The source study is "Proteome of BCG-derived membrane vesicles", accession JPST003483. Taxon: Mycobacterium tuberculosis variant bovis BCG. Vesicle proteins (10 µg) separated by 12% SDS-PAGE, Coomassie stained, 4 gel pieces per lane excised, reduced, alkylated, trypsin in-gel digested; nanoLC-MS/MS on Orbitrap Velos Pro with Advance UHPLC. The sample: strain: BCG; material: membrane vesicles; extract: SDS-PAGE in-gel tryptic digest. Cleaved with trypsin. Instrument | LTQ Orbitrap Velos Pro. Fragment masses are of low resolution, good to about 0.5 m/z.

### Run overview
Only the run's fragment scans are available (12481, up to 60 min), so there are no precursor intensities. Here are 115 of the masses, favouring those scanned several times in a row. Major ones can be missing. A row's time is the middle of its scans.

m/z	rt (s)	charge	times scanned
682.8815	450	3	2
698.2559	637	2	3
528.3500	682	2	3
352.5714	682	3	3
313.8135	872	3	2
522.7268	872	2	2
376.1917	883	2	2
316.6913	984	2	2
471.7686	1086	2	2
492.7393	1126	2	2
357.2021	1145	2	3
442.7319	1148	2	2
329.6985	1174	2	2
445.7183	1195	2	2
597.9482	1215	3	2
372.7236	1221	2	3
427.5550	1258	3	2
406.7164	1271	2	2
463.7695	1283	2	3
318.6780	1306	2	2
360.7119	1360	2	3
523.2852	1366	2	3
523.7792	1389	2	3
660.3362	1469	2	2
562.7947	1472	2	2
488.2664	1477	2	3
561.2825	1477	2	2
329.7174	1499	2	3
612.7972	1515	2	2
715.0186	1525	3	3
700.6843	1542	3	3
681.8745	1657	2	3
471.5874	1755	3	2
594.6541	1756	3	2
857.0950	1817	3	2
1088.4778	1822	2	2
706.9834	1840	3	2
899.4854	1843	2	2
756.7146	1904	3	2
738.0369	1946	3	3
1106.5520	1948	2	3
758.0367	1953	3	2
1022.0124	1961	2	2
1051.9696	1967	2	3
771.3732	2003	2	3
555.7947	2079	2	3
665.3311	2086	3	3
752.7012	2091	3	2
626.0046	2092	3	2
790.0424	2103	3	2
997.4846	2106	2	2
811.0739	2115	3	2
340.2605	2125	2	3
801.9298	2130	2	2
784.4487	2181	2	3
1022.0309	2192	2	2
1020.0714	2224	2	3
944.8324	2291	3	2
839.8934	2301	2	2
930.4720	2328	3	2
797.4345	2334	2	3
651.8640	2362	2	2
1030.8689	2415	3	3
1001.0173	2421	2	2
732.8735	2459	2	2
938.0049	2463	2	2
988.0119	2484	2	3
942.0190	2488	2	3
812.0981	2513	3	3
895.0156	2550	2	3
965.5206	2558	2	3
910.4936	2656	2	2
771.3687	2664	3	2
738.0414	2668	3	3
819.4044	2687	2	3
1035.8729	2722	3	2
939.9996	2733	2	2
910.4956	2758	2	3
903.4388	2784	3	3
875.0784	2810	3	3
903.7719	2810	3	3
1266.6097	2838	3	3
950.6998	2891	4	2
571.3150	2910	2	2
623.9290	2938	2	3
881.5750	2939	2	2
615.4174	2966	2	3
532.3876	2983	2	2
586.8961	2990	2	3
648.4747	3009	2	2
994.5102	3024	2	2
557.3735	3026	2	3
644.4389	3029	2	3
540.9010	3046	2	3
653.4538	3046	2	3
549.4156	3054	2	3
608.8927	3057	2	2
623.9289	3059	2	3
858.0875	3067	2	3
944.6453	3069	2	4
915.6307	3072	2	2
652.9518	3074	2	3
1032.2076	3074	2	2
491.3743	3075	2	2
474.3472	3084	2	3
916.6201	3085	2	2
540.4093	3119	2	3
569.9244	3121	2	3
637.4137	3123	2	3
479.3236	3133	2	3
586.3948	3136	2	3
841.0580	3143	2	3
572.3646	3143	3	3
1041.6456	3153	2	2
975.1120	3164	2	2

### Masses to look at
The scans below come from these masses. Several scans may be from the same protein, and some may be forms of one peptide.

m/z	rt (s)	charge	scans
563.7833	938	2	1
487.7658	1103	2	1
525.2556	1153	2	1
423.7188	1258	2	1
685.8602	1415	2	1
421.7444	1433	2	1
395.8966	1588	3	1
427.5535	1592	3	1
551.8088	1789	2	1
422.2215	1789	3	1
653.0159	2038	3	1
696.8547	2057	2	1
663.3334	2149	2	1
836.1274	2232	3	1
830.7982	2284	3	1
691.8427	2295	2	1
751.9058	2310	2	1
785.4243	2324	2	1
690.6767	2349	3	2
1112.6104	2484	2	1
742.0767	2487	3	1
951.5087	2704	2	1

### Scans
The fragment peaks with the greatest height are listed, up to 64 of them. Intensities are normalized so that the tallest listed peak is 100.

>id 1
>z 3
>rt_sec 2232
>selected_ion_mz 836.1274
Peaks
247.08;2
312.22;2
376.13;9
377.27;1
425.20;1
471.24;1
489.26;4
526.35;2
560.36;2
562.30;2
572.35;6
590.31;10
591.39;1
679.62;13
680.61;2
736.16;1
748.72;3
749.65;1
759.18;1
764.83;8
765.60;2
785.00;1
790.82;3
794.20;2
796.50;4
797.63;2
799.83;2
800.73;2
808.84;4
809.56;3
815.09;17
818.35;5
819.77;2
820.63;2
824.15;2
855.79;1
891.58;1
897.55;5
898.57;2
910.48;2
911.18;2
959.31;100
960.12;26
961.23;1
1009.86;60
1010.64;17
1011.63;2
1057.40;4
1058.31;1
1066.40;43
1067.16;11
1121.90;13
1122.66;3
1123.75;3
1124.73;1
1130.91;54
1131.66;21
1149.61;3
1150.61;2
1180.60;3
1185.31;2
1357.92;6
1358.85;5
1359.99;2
Ions assigned: 376.13 = b3, 377.27 = b3 isotope, 489.26 = b4, 572.35 = b5-H2O, 590.31 = b5, 591.39 = b5 isotope, 679.62 = y12++, 764.83 = y14++, 796.50 = y7, 797.63 = y7 isotope, 897.55 = y8, 898.57 = y8 isotope, 959.31 = y17++, 1009.86 = y18++, 1010.64 = y9, 1011.63 = y9 isotope, 1066.40 = y19++, 1121.90 = y20-H2O++, 1130.91 = y20++, 1131.66 = b10-H2O or b20++, 1149.61 = b10, 1150.61 = b10 isotope, 1180.60 = b21++, 1357.92 = y12, 1358.85 = y12 isotope
Ranking:
#1 M[Oxidation]VELTPYEGIPHLITPIITQPK | almost certain, 99%
From: DNA translocase FtsK (ftsK, P9WNA3)

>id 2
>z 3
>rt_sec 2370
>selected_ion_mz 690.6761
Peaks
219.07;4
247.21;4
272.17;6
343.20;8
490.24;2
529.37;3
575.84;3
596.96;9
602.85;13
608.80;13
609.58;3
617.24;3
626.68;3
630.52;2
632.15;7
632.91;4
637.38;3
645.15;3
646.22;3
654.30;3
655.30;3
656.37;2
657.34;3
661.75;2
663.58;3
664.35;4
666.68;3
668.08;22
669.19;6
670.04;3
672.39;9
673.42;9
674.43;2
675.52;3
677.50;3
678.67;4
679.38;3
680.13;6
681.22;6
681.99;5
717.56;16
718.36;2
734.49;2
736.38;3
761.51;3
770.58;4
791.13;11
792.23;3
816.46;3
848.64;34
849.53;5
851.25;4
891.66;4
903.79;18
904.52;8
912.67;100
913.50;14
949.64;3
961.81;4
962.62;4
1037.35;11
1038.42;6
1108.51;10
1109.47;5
Ions assigned: 219.07 = a2, 247.21 = b2, 272.17 = y2-H2O, 490.24 = b4, 596.96 = y9++, 602.85 = y15-H2O+++, 608.80 = y15+++, 637.38 = b5, 654.30 = b11++, 664.35 = y5, 668.08 = y11++, 717.56 = y12++, 736.38 = b6, 791.13 = y13++, 848.64 = y14++, 903.79 = y15-H2O++ or y15-NH3++, 912.67 = y15++
Ranking:
#1 FVQDFVAAWDKVM[Oxidation]NLDR | almost certain, 99%
From: Catalase-peroxidase (katG, P9WIE5)

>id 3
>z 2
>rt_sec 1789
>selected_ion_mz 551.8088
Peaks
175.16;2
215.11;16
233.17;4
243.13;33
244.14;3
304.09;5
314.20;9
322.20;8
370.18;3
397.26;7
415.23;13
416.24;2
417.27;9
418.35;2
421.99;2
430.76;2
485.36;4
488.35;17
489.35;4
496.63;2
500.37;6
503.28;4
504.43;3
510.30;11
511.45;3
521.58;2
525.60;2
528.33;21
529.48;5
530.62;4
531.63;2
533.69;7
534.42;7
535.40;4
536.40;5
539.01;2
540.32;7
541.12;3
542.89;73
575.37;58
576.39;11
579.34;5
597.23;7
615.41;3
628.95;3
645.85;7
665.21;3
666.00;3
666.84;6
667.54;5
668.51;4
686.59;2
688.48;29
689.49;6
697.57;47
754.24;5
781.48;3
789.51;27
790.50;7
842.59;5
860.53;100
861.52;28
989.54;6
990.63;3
Ions assigned: 175.16 = y1, 215.11 = a2, 243.13 = b2, 314.20 = b3, 397.26 = b4-H2O, 415.23 = b4, 416.24 = b4 isotope, 417.27 = y3, 418.35 = y3 isotope, 430.76 = y8++, 488.35 = y4, 489.35 = y4 isotope, 500.37 = a5, 510.30 = b5-H2O, 511.45 = b5-H2O isotope, 528.33 = b5, 529.48 = b5 isotope, 542.89 = prec-H2O++, 575.37 = y5, 576.39 = y5 isotope, 615.41 = b6, 688.48 = y6, 689.49 = y6 isotope, 781.48 = b8-H2O, 789.51 = y7, 790.50 = y7 isotope, 842.59 = y8-H2O, 860.53 = y8, 861.52 = y8 isotope, 989.54 = y9, 990.63 = y9 isotope
Ranking:
#1 IEATLSALER | almost certain, 99%
From: Sensor-type histidine kinase PrrB (prrB, P9WGK7)

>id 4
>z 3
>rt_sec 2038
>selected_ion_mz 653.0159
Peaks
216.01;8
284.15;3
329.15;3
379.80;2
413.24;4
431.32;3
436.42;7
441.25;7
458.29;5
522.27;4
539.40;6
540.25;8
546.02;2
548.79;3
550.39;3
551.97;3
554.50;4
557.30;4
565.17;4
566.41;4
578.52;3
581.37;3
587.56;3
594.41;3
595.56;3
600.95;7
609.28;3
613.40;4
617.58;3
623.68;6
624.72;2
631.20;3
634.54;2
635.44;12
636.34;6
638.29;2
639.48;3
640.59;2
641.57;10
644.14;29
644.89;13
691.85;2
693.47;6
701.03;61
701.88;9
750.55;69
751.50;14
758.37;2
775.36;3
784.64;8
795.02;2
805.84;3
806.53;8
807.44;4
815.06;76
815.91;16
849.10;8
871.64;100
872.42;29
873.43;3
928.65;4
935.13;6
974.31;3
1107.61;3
Ions assigned: 216.01 = b2, 329.15 = b3, 431.32 = y3, 458.29 = b4, 540.25 = b5-NH3, 550.39 = y9++, 557.30 = b5, 635.44 = y11-H2O++, 644.14 = y11++ or y5-NH3, 701.03 = y12++, 750.55 = y13++, 758.37 = y6, 815.06 = y14++, 871.64 = y15++ or y7, 928.65 = y16++
Ranking:
#1 TNLEVLSTLDLPDDQRK | almost certain, 99%
From: Sensor-type histidine kinase PrrB (prrB, P9WGK7)

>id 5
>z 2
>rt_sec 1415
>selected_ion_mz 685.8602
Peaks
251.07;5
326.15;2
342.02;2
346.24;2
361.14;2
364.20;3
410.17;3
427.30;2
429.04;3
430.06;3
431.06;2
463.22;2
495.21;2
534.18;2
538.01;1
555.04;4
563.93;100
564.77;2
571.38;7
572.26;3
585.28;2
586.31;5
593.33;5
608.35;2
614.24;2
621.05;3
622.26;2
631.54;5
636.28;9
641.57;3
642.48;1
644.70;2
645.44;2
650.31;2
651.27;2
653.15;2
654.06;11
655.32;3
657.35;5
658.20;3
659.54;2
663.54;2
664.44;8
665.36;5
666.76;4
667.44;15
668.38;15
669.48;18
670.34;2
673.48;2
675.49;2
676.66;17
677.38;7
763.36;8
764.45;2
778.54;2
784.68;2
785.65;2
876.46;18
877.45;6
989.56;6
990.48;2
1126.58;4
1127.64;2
Ions assigned: 364.20 = b3-H2O, 495.21 = b4, 563.93 = y12++, 593.33 = y7, 608.35 = b5, 664.44 = y8, 676.66 = prec-H2O++, 763.36 = y9, 764.45 = y9 isotope, 876.46 = y10, 877.45 = y10 isotope, 989.56 = y11, 990.48 = y11 isotope, 1126.58 = y12, 1127.64 = y12 isotope
Ranking:
#1 M[Oxidation]PHLLVAGSTGSGK | highly likely, 90%
From: DNA translocase FtsK (ftsK, P9WNA3)

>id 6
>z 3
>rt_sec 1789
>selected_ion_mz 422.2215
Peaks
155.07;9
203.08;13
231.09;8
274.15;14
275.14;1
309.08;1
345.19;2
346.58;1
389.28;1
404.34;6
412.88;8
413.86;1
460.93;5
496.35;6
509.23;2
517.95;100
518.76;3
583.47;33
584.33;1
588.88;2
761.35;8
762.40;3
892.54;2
Ions assigned: 203.08 = a2, 231.09 = b2, 274.15 = y2, 345.19 = b3, 404.34 = y6++, 460.93 = y7++, 496.35 = b8++, 517.95 = y8++, 583.47 = y9++
Ranking:
#1 VMNLDRFDVR | almost certain, 99%
From: Catalase-peroxidase (katG, P9WIE5)

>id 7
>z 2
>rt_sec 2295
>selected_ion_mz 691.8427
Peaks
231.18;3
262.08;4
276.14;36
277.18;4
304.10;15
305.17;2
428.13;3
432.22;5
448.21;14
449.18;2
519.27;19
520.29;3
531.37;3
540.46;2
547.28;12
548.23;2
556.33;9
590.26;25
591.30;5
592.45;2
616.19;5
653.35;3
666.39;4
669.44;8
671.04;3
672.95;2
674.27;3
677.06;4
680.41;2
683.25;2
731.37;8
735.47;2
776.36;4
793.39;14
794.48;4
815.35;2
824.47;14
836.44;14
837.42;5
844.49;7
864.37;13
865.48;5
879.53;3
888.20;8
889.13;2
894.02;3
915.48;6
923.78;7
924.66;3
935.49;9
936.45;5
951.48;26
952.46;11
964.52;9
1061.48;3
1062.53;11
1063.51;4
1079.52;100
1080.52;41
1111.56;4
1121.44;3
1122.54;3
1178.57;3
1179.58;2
Ions assigned: 262.08 = y2, 276.14 = a2, 304.10 = b2, 432.22 = b3, 448.21 = y3, 449.18 = y3 isotope, 519.27 = y4, 520.29 = y4 isotope, 540.46 = y9++, 547.28 = b4, 548.23 = b4 isotope, 590.26 = y5, 591.30 = y5 isotope, 666.39 = a5, 776.36 = b6-NH3, 793.39 = b6, 794.48 = b6 isotope, 836.44 = y7, 837.42 = y7 isotope, 864.37 = b7, 865.48 = b7 isotope, 935.49 = b8, 936.45 = b8 isotope, 951.48 = y8, 952.46 = y8 isotope, 1061.48 = y9-H2O, 1062.53 = y9-NH3, 1063.51 = y9-NH3 isotope, 1079.52 = y9, 1080.52 = y9 isotope, 1121.44 = b9, 1122.54 = b9 isotope, 1178.57 = y10, 1179.58 = y10 isotope
Ranking:
#1 [Carbamidomethyl]-FVQDFVAAWDK | highly likely, 85%
From: Catalase-peroxidase (katG, P9WIE5)

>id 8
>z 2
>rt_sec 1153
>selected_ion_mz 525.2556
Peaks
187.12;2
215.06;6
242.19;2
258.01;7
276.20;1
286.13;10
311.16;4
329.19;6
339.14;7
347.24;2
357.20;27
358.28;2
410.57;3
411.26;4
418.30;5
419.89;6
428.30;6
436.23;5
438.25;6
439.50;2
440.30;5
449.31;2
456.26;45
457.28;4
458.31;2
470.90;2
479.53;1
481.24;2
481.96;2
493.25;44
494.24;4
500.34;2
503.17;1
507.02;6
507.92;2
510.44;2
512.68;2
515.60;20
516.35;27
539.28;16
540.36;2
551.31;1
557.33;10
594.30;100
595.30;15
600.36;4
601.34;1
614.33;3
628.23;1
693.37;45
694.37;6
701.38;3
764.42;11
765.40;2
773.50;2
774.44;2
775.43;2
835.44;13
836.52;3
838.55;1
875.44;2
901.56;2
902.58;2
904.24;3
Ions assigned: 215.06 = b2, 276.20 = y2, 286.13 = b3, 329.19 = a4, 339.14 = b4-H2O, 357.20 = b4, 358.28 = b4 isotope, 428.30 = a5, 436.23 = y3, 438.25 = b5-H2O, 456.26 = b5, 457.28 = b5 isotope, 493.25 = y4, 494.24 = y4 isotope, 516.35 = prec-H2O++, 539.28 = b6-H2O, 540.36 = b6-H2O isotope, 557.33 = b6, 594.30 = y5, 595.30 = y5 isotope, 614.33 = b7, 693.37 = y6, 694.37 = y6 isotope, 764.42 = y7, 765.40 = y7 isotope, 774.44 = b8, 835.44 = y8, 836.52 = y8 isotope, 875.44 = b9
Ranking:
#1 VDAAVTGC[Carbamidomethyl]TR | almost certain, 99%
From: DNA translocase FtsK (ftsK, P9WNA3)

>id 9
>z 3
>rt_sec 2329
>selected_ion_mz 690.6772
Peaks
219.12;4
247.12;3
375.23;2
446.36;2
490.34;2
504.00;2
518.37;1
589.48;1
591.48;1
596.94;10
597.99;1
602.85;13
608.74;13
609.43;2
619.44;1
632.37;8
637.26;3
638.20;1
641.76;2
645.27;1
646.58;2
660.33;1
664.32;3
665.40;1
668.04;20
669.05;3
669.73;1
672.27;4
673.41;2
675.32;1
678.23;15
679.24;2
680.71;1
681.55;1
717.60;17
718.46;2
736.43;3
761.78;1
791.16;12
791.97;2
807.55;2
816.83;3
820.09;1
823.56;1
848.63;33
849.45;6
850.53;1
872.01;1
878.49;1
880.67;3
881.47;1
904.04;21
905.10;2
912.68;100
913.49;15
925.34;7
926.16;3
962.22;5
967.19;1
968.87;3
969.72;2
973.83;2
The same precursor as scan 2. Shared peaks include that scan's y5, y9++, y11++, y12++, y13++, y14++, y15++ and y15+++.
Ions assigned: 219.12 = a2, 247.12 = b2, 375.23 = b3, 504.00 = y8++, 596.94 = y9++, 602.85 = y15-H2O+++, 608.74 = y15+++, 632.37 = y10++, 637.26 = b5, 638.20 = b5 isotope, 664.32 = y5, 665.40 = y5 isotope, 668.04 = y11++, 717.60 = y12++, 736.43 = b6, 791.16 = y13++, 848.63 = y14++, 912.68 = y15++, 962.22 = y16++
Ranking:
#1 FVQDFVAAWDKVM[Oxidation]NLDR | almost certain, 99%
From: Catalase-peroxidase (katG, P9WIE5)

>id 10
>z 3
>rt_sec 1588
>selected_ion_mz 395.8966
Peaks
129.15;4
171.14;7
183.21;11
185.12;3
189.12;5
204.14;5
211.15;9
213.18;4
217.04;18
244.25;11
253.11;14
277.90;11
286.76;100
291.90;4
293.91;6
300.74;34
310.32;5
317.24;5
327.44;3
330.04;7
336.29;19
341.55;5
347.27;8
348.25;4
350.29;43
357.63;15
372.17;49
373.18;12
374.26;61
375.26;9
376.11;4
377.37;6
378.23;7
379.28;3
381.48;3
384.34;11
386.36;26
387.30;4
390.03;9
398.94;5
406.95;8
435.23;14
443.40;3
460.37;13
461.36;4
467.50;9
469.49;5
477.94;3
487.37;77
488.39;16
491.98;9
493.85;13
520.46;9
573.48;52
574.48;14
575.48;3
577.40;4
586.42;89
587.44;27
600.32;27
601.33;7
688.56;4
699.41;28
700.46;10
Ions assigned: 129.15 = y1-H2O, 204.14 = y2, 244.25 = y5++ or b4++, 253.11 = b2, 293.91 = y6++, 300.74 = b5++, 317.24 = y3, 350.29 = y7++ or b6++, 372.17 = b3-H2O, 373.18 = b3-H2O isotope, 374.26 = y4, 375.26 = y4 isotope, 398.94 = y8++, 406.95 = b7++, 435.23 = b8++, 467.50 = y9++, 487.37 = y5, 488.39 = y5 isotope, 491.98 = b9++, 520.46 = b10++, 586.42 = y6, 587.44 = y6 isotope, 600.32 = b5, 601.33 = b5 isotope, 699.41 = b6 or y7
Ranking:
#1 DHHPLVIGLGK | almost certain, 99%
From: DNA translocase FtsK (ftsK, P9WNA3)

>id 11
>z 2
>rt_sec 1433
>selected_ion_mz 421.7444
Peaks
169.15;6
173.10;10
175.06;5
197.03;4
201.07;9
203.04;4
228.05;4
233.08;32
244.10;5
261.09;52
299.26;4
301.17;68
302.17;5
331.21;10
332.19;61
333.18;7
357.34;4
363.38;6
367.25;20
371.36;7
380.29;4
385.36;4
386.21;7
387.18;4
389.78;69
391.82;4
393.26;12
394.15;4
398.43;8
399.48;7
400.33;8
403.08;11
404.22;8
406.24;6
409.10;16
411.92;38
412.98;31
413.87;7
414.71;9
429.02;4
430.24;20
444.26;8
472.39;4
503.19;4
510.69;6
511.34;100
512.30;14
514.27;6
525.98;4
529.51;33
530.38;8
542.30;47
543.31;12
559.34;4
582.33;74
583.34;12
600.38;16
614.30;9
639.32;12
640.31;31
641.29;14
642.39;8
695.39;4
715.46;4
Ions assigned: 233.08 = a2, 261.09 = b2, 301.17 = y3, 332.19 = b3, 511.34 = y5, 512.30 = y5 isotope, 514.27 = a5, 542.30 = b5, 543.31 = b5 isotope, 582.33 = y6, 583.34 = y6 isotope, 639.32 = b6, 695.39 = y7
Ranking:
#1 M[Oxidation]LAPIPGK | almost certain, 99%
From: DNA translocase FtsK (ftsK, P9WNA3)

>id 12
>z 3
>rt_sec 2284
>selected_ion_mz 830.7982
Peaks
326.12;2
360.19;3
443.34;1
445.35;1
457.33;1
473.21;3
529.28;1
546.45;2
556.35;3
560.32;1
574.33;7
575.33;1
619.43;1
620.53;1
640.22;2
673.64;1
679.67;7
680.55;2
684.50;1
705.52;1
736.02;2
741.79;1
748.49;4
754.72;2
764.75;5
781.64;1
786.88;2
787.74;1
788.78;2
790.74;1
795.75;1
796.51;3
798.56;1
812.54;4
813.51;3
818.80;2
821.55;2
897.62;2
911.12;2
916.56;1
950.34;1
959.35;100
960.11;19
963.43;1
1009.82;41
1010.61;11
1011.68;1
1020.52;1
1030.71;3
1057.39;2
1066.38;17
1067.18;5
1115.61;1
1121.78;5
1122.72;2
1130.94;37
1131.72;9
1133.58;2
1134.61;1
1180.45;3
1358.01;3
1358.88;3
Compared with scan 1, the neutral mass is about 15.99 Da lighter. Recurring here: that scan's y7, y9, y12, y12++, y14++, y17++, y19++ and y20++. Shifted by that mass: scan 1's b3 to 360.19, b5 to 574.33, b10 to 1133.58.
Ions assigned: 360.19 = b3, 556.35 = b5-H2O, 574.33 = b5, 575.33 = b5 isotope, 679.67 = y12++, 764.75 = y14++, 796.51 = y7, 959.35 = y17++, 1009.82 = y18++ or b18++, 1010.61 = y9, 1011.68 = y9 isotope, 1066.38 = y19++, 1121.78 = y20-H2O++, 1130.94 = y20++, 1133.58 = b10, 1134.61 = b10 isotope, 1180.45 = y21++, 1358.01 = y12
Ranking:
#1 MVELTPYEGIPHLITPIITQPK | almost certain, 99%
From: DNA translocase FtsK (ftsK, P9WNA3)

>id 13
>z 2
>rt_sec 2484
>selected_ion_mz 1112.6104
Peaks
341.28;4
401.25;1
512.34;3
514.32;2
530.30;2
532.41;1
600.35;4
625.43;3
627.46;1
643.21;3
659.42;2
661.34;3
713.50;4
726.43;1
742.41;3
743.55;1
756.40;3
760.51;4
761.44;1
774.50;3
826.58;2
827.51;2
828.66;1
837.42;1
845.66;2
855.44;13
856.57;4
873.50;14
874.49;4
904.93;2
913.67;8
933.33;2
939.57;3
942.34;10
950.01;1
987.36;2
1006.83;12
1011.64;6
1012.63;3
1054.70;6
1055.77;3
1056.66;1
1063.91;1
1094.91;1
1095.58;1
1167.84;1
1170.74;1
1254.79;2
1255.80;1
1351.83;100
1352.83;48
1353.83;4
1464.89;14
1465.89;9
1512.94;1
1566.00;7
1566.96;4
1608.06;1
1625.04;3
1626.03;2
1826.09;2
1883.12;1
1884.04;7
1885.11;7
Ions assigned: 341.28 = y3, 600.35 = y6, 659.42 = b6, 713.50 = y7, 742.41 = b7-H2O, 743.55 = b7-H2O isotope, 760.51 = b7, 761.44 = b7 isotope, 774.50 = y15-H2O++, 855.44 = b8-H2O, 856.57 = b8-H2O isotope, 873.50 = b8, 874.49 = b8 isotope, 913.67 = y17++, 939.57 = y9, 942.34 = y18++, 1006.83 = y19++, 1054.70 = y10, 1055.77 = y10 isotope, 1170.74 = b11, 1254.79 = y12, 1255.80 = y12 isotope, 1351.83 = y13, 1352.83 = y13 isotope, 1464.89 = y14, 1465.89 = y14 isotope, 1566.00 = y15, 1566.96 = y15 isotope, 1625.04 = b15, 1626.03 = b15 isotope, 1826.09 = y17, 1884.04 = b18, 1885.11 = b18 isotope
Ranking:
#1 IVEGPYTLPSLDLLISGDPPK | almost certain, 99%
From: DNA translocase FtsK (ftsK, P9WNA3)

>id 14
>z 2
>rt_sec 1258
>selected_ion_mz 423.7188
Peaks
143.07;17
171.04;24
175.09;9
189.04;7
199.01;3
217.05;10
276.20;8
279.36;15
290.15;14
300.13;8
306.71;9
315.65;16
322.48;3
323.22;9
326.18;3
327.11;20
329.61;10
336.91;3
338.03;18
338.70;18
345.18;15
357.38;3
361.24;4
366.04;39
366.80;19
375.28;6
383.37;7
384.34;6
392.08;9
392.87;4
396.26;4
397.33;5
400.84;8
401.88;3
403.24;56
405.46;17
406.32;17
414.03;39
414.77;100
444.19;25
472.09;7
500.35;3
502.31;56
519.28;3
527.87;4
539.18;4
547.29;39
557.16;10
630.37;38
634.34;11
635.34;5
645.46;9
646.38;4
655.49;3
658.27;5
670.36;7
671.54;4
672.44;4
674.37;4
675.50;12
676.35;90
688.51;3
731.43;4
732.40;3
Ions assigned: 175.09 = y1, 189.04 = a2, 199.01 = b2-H2O, 217.05 = b2, 290.15 = y2, 315.65 = y5++, 327.11 = b3-H2O, 345.18 = b3, 366.04 = y6++, 403.24 = y3, 414.77 = prec-H2O++, 444.19 = b4, 502.31 = y4, 557.16 = b5, 630.37 = y5, 731.43 = y6
Ranking:
#1 DTQVLDR | almost certain, 99%
From: DNA translocase FtsK (ftsK, P9WNA3)

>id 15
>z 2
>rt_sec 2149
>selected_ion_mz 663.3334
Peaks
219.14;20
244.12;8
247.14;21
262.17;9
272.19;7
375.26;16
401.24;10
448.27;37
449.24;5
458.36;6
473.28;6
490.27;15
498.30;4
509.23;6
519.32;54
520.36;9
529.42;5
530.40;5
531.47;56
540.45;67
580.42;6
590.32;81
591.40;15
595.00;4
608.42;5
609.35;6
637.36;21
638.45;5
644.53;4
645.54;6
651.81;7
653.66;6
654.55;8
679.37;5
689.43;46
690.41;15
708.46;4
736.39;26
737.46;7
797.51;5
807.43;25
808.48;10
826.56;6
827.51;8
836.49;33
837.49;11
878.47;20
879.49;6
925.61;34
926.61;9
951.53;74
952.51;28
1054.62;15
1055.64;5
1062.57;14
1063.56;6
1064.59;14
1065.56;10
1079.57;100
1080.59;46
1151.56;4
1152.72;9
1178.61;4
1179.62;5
Against scan 7, the neutral mass is about 57.02 Da lighter. Shared peaks include that scan's y3, y4, y5, y7, y8, y9, y9++ and y10. Shifted by that mass: that scan's b2 to 247.14, b3 to 375.26, b4 to 490.27, b6 to 736.39, b7 to 807.43.
Ions assigned: 219.14 = a2, 244.12 = y2-H2O, 247.14 = b2, 262.17 = y2, 375.26 = b3, 448.27 = y3, 449.24 = y3 isotope, 473.28 = b4-NH3, 490.27 = b4, 519.32 = y4, 520.36 = y4 isotope, 531.47 = y9-H2O++, 540.45 = y9++, 590.32 = y5, 591.40 = y5 isotope, 609.35 = a5, 637.36 = b5, 638.45 = b5 isotope, 654.55 = prec-H2O++, 689.43 = y6, 690.41 = y6 isotope, 708.46 = a6, 736.39 = b6, 737.46 = b6 isotope, 807.43 = b7, 808.48 = b7 isotope, 836.49 = y7, 837.49 = y7 isotope, 878.47 = b8, 879.49 = b8 isotope, 951.53 = y8, 952.51 = y8 isotope, 1062.57 = y9-NH3, 1063.56 = y9-NH3 isotope, 1064.59 = b9, 1065.56 = b9 isotope, 1079.57 = y9, 1080.59 = y9 isotope, 1151.56 = a10, 1178.61 = y10, 1179.62 = b10
Ranking:
#1 FVQDFVAAWDK | almost certain, 99%
From: Catalase-peroxidase (katG, P9WIE5)

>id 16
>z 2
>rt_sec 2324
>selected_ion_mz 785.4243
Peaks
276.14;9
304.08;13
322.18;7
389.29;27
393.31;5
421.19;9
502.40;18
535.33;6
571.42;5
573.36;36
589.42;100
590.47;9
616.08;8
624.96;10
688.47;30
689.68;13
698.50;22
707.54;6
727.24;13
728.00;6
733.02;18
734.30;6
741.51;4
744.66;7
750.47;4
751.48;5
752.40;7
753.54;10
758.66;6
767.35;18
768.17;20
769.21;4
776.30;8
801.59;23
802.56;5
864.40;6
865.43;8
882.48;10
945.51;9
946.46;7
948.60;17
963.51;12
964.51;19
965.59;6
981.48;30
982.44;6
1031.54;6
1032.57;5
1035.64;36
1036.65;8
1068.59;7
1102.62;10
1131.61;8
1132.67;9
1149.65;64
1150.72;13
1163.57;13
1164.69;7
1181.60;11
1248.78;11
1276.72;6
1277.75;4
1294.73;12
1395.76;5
Ions assigned: 276.14 = y2, 304.08 = b3-H2O, 322.18 = b3, 389.29 = y3, 393.31 = a4, 421.19 = b4, 502.40 = y4, 535.33 = b5, 571.42 = y5-H2O, 589.42 = y5, 590.47 = y5 isotope, 624.96 = y11++, 688.47 = y6, 698.50 = y12++, 733.02 = y13-H2O++, 751.48 = b7-H2O, 752.40 = b7-NH3, 776.30 = prec-H2O++, 801.59 = y7, 802.56 = y7 isotope, 864.40 = b8-H2O, 865.43 = b8-NH3, 882.48 = b8, 948.60 = y8, 963.51 = b9-H2O, 964.51 = b9-NH3, 965.59 = b9-NH3 isotope, 981.48 = b9, 982.44 = b9 isotope, 1035.64 = y9, 1036.65 = y9 isotope, 1068.59 = b10, 1131.61 = y10-H2O, 1132.67 = y10-NH3, 1149.65 = y10, 1150.72 = y10 isotope, 1163.57 = b11-H2O, 1181.60 = b11, 1248.78 = y11, 1276.72 = b12-H2O, 1294.73 = b12
Ranking:
#1 SSFVNSM[Oxidation]LVSLLTR | almost certain, 99%
From: DNA translocase FtsK (ftsK, P9WNA3)

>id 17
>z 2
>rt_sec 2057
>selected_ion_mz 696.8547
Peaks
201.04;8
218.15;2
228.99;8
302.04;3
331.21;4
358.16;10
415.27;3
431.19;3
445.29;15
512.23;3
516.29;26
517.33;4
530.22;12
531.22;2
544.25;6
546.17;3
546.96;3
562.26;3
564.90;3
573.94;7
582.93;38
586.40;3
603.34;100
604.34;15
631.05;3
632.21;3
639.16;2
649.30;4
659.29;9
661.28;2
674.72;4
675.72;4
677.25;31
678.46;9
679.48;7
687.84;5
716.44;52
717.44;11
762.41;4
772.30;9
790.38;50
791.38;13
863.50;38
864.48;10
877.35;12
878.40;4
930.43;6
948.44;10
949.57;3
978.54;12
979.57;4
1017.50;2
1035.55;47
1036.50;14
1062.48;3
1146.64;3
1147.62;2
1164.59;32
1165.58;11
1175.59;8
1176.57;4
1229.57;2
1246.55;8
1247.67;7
Ions assigned: 218.15 = y2, 228.99 = b2, 331.21 = y3, 358.16 = b3, 415.27 = b4, 445.29 = y4, 512.23 = b5-H2O, 516.29 = y5, 517.33 = y5 isotope, 530.22 = b5, 531.22 = b5 isotope, 582.93 = y11++, 586.40 = y6-NH3, 603.34 = y6, 604.34 = y6 isotope, 649.30 = a6, 659.29 = b6-H2O, 677.25 = b6, 687.84 = prec-H2O++, 716.44 = y7, 717.44 = y7 isotope, 762.41 = a7, 772.30 = b7-H2O, 790.38 = b7, 791.38 = b7 isotope, 863.50 = y8, 864.48 = y8 isotope, 877.35 = b8, 878.40 = b8 isotope, 930.43 = b9-H2O, 948.44 = b9, 949.57 = b9 isotope, 978.54 = y9, 979.57 = y9 isotope, 1017.50 = y10-H2O, 1035.55 = y10, 1036.50 = y10 isotope, 1062.48 = b10, 1146.64 = y11-H2O, 1164.59 = y11, 1165.58 = y11 isotope, 1175.59 = b11, 1176.57 = b11 isotope, 1229.57 = b12-NH3, 1246.55 = b12, 1247.67 = b12 isotope
Ranking:
#1 DIEGDFISANLAK | almost certain, 99%
From: DNA translocase FtsK (ftsK, P9WNA3)

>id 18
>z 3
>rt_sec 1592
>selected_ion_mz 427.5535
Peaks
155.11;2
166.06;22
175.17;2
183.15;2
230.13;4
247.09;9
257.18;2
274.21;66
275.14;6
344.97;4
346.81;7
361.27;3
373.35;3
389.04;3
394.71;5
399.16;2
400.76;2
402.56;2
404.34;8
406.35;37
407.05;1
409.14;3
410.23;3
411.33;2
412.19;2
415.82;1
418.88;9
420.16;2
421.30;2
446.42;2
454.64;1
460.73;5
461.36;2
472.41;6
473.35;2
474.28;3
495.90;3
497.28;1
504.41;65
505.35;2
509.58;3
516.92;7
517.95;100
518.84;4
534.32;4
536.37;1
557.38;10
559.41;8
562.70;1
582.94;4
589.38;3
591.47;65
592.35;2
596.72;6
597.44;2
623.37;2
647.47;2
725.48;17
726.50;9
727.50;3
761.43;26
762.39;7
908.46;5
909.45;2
Against scan 6, this peptide measures about 16.00 Da heavier. Shared peaks include scan 6's y2, y6++, y7++ and y8++. Shifted by that mass, divided by the ion's charge: scan 6's b2 to 247.09, b3 to 361.27, b8++ to 504.41, y9++ to 591.47.
Ions assigned: 247.09 = b2, 274.21 = y2, 346.81 = y5++, 361.27 = b3, 373.35 = b6++, 404.34 = y6++, 460.73 = y7++, 474.28 = b4, 504.41 = b8++, 517.95 = y8++, 589.38 = b5, 591.47 = y9++
Ranking:
#1 VM[Oxidation]NLDRFDVR | almost certain, 99%
From: Catalase-peroxidase (katG, P9WIE5)

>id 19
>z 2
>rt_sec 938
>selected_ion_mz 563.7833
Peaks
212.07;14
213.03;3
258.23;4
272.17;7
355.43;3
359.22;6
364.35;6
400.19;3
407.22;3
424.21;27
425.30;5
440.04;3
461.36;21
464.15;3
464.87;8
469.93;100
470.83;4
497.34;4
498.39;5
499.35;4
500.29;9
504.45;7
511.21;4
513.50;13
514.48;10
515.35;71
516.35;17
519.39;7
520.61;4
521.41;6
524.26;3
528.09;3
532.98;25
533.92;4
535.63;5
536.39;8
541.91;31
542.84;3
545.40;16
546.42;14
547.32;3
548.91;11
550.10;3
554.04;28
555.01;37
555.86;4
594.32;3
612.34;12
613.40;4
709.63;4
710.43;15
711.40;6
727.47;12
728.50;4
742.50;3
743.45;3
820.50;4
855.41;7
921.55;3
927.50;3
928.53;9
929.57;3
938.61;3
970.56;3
Ions assigned: 258.23 = a3, 272.17 = y2, 400.19 = b4, 469.93 = y8++, 498.39 = y4-NH3, 513.50 = y9++, 515.35 = y4, 516.35 = y4 isotope, 555.01 = prec-H2O++, 594.32 = b6-H2O, 612.34 = b6, 710.43 = y6-NH3, 711.40 = y6-NH3 isotope, 727.47 = y6, 728.50 = y6 isotope, 855.41 = b8, 921.55 = y8-NH3, 938.61 = y8
Ranking:
#1 TSPNPDSRPR | almost certain, 99%
From: DNA translocase FtsK (ftsK, P9WNA3)

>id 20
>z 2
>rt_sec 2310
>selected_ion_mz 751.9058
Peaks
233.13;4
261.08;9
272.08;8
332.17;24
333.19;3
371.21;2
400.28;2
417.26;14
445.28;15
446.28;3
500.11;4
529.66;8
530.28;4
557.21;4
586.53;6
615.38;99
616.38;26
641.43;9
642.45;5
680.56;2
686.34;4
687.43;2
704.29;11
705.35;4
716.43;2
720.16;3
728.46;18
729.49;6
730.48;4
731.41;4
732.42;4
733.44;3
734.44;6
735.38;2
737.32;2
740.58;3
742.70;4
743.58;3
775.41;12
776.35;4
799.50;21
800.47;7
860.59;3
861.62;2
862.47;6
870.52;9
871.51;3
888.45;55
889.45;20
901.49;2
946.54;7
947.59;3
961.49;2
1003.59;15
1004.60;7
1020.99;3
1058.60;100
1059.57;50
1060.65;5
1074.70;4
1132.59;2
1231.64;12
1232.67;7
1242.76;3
Ions assigned: 272.08 = y2, 371.21 = y3, 500.11 = b5, 557.21 = b6, 615.38 = y5, 616.38 = y5 isotope, 686.34 = b7-H2O, 687.43 = b7-H2O isotope, 704.29 = b7, 705.35 = b7 isotope, 728.46 = y6, 729.49 = y6 isotope, 775.41 = b8, 776.35 = b8 isotope, 799.50 = y7, 800.47 = y7 isotope, 870.52 = b9-H2O, 871.51 = b9-H2O isotope, 888.45 = b9, 889.45 = b9 isotope, 946.54 = y8, 947.59 = y8 isotope, 1003.59 = y9, 1004.60 = y9 isotope, 1074.70 = y10, 1132.59 = b11, 1231.64 = b12, 1232.67 = b12 isotope
Ranking:
#1 LDEAAGFAIPFVPR | almost certain, 99%
From: Sensor-type histidine kinase PrrB (prrB, P9WGK7)

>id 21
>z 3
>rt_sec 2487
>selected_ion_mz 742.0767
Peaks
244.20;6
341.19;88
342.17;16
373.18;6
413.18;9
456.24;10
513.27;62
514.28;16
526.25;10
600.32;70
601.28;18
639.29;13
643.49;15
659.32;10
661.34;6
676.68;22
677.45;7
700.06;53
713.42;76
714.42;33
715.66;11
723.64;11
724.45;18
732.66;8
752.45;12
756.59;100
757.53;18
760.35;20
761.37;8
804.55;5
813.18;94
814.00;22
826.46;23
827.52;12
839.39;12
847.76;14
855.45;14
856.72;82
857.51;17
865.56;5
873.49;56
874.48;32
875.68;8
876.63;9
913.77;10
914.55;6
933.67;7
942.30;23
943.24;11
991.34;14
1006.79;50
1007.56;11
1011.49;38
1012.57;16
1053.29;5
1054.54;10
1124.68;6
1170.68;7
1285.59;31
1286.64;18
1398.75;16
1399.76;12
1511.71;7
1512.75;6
Same neutral mass as scan 13, at another charge and at about the same time. The peaks in common include that scan's b11, y3, y6, y7, y10, y17++, y18++ and y19++.
Ions assigned: 244.20 = y2, 341.19 = y3, 456.24 = y4, 513.27 = y5, 514.28 = y5 isotope, 600.32 = y6, 601.28 = y6 isotope, 643.49 = b12++, 659.32 = b6, 676.68 = y13++, 700.06 = b13++, 713.42 = y7, 714.42 = y7 isotope, 756.59 = b14++, 760.35 = b7, 761.37 = b7 isotope, 813.18 = b15++, 826.46 = y8, 827.52 = y8 isotope, 847.76 = b16-H2O++, 855.45 = b8-H2O, 856.72 = b16++, 873.49 = b8, 874.48 = b8 isotope, 913.77 = y17++, 942.30 = y18++, 991.34 = b19++, 1006.79 = y19++, 1054.54 = y10, 1170.68 = b11, 1285.59 = b12, 1286.64 = b12 isotope, 1398.75 = b13, 1399.76 = b13 isotope, 1511.71 = b14, 1512.75 = b14 isotope
Ranking:
#1 IVEGPYTLPSLDLLISGDPPK | almost certain, 99%
From: DNA translocase FtsK (ftsK, P9WNA3)

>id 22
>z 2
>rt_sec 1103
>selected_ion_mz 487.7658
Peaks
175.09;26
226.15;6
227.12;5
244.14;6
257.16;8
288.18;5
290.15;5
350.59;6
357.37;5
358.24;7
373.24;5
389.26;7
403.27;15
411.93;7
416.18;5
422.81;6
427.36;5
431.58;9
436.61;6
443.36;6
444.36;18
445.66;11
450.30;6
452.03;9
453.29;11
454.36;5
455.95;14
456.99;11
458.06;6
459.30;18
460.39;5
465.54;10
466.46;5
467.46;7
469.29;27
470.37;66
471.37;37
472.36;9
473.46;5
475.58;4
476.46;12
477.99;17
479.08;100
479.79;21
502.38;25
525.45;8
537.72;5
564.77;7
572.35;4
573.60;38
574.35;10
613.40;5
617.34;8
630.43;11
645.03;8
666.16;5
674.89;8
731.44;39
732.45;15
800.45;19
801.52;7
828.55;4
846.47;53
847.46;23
Compared with scan 14, this peptide measures about 128.09 Da heavier. The peaks in common include that scan's y1, y2, y3, y4, y5 and y6. Moved by the same mass: scan 14's b4 to 572.35 (b5 here).
Ions assigned: 175.09 = y1, 226.15 = b2-H2O, 244.14 = b2, 290.15 = y2, 403.27 = y3, 479.08 = prec-H2O++, 502.38 = y4, 572.35 = b5, 613.40 = y5-NH3, 630.43 = y5, 731.44 = y6, 732.45 = y6 isotope, 800.45 = b7, 801.52 = b7 isotope, 828.55 = y7-H2O, 846.47 = y7, 847.46 = y7 isotope
Ranking:
#1 KDTQVLDR | almost certain, 99%
From: DNA translocase FtsK (ftsK, P9WNA3)

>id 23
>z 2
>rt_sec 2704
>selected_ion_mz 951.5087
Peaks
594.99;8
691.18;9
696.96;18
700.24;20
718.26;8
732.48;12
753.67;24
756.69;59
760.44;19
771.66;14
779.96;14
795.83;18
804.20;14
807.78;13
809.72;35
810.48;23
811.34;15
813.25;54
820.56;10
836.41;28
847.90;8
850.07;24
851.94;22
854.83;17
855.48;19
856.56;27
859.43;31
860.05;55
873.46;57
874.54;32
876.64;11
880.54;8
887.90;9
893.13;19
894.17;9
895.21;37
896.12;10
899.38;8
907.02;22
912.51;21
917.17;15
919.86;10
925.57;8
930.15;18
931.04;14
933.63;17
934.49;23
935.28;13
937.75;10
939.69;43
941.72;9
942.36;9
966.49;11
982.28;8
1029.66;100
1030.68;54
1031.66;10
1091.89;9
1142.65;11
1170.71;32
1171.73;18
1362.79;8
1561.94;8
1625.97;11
Against scan 13, the neutral mass is about 322.20 Da lighter. The peaks in common include that scan's b7, b8 and b11. Moved by the same mass: scan 13's y13 to 1029.66 (y10 here), y14 to 1142.65 (y11 here).
Ions assigned: 732.48 = y7 or a7, 760.44 = b7, 855.48 = b8-H2O, 873.46 = b8, 874.54 = b8 isotope, 1029.66 = y10, 1030.68 = y10 isotope, 1142.65 = y11, 1170.71 = b11, 1171.73 = b11 isotope
Ranking:
#1 IVEGPYTLPSLDLLISGD | about even, 60%
From: DNA translocase FtsK (ftsK, P9WNA3), if the peptide is right

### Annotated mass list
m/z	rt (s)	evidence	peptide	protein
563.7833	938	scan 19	TSPNPDSRPR	ftsK
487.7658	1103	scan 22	KDTQVLDR	ftsK
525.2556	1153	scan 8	VDAAVTGC[Carbamidomethyl]TR	ftsK
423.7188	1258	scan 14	DTQVLDR	ftsK
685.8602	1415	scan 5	M[Oxidation]PHLLVAGSTGSGK	ftsK
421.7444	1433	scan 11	M[Oxidation]LAPIPGK	ftsK
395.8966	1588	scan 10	DHHPLVIGLGK	ftsK
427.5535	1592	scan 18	VM[Oxidation]NLDRFDVR	katG
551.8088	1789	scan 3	IEATLSALER	prrB
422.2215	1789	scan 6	VMNLDRFDVR	katG
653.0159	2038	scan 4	TNLEVLSTLDLPDDQRK	prrB
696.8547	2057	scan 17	DIEGDFISANLAK	ftsK
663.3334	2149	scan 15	FVQDFVAAWDK	katG
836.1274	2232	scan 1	M[Oxidation]VELTPYEGIPHLITPIITQPK	ftsK
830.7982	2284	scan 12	MVELTPYEGIPHLITPIITQPK	ftsK
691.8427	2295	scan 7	[Carbamidomethyl]-FVQDFVAAWDK	katG
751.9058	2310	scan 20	LDEAAGFAIPFVPR	prrB
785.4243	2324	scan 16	SSFVNSM[Oxidation]LVSLLTR	ftsK
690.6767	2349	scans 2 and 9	FVQDFVAAWDKVM[Oxidation]NLDR	katG
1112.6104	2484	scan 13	IVEGPYTLPSLDLLISGDPPK	ftsK
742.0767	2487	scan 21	IVEGPYTLPSLDLLISGDPPK	ftsK
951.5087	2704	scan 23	IVEGPYTLPSLDLLISGD (uncertain)	ftsK, if the peptide is right

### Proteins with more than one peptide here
- Scans 1, 5, 8, 10, 11, 12, 13, 14, 16, 17, 19, 21 and 22: 11 peptides of DNA translocase FtsK (ftsK, P9WNA3). These scans cover residues 154-163, 329-357, 379-388, 426-433, 462-513 and 528-549 of its 831 residues. Scan 23 may belong here too.
- Scans 2, 6, 7, 9, 15 and 18: 3 peptides of Catalase-peroxidase (katG, P9WIE5). These scans cover residues 720-740 of its 740 residues.
- Scans 3, 4 and 20: 3 peptides of Sensor-type histidine kinase PrrB (prrB, P9WGK7). These scans cover residues 53-66, 251-267 and 280-289 of its 446 residues.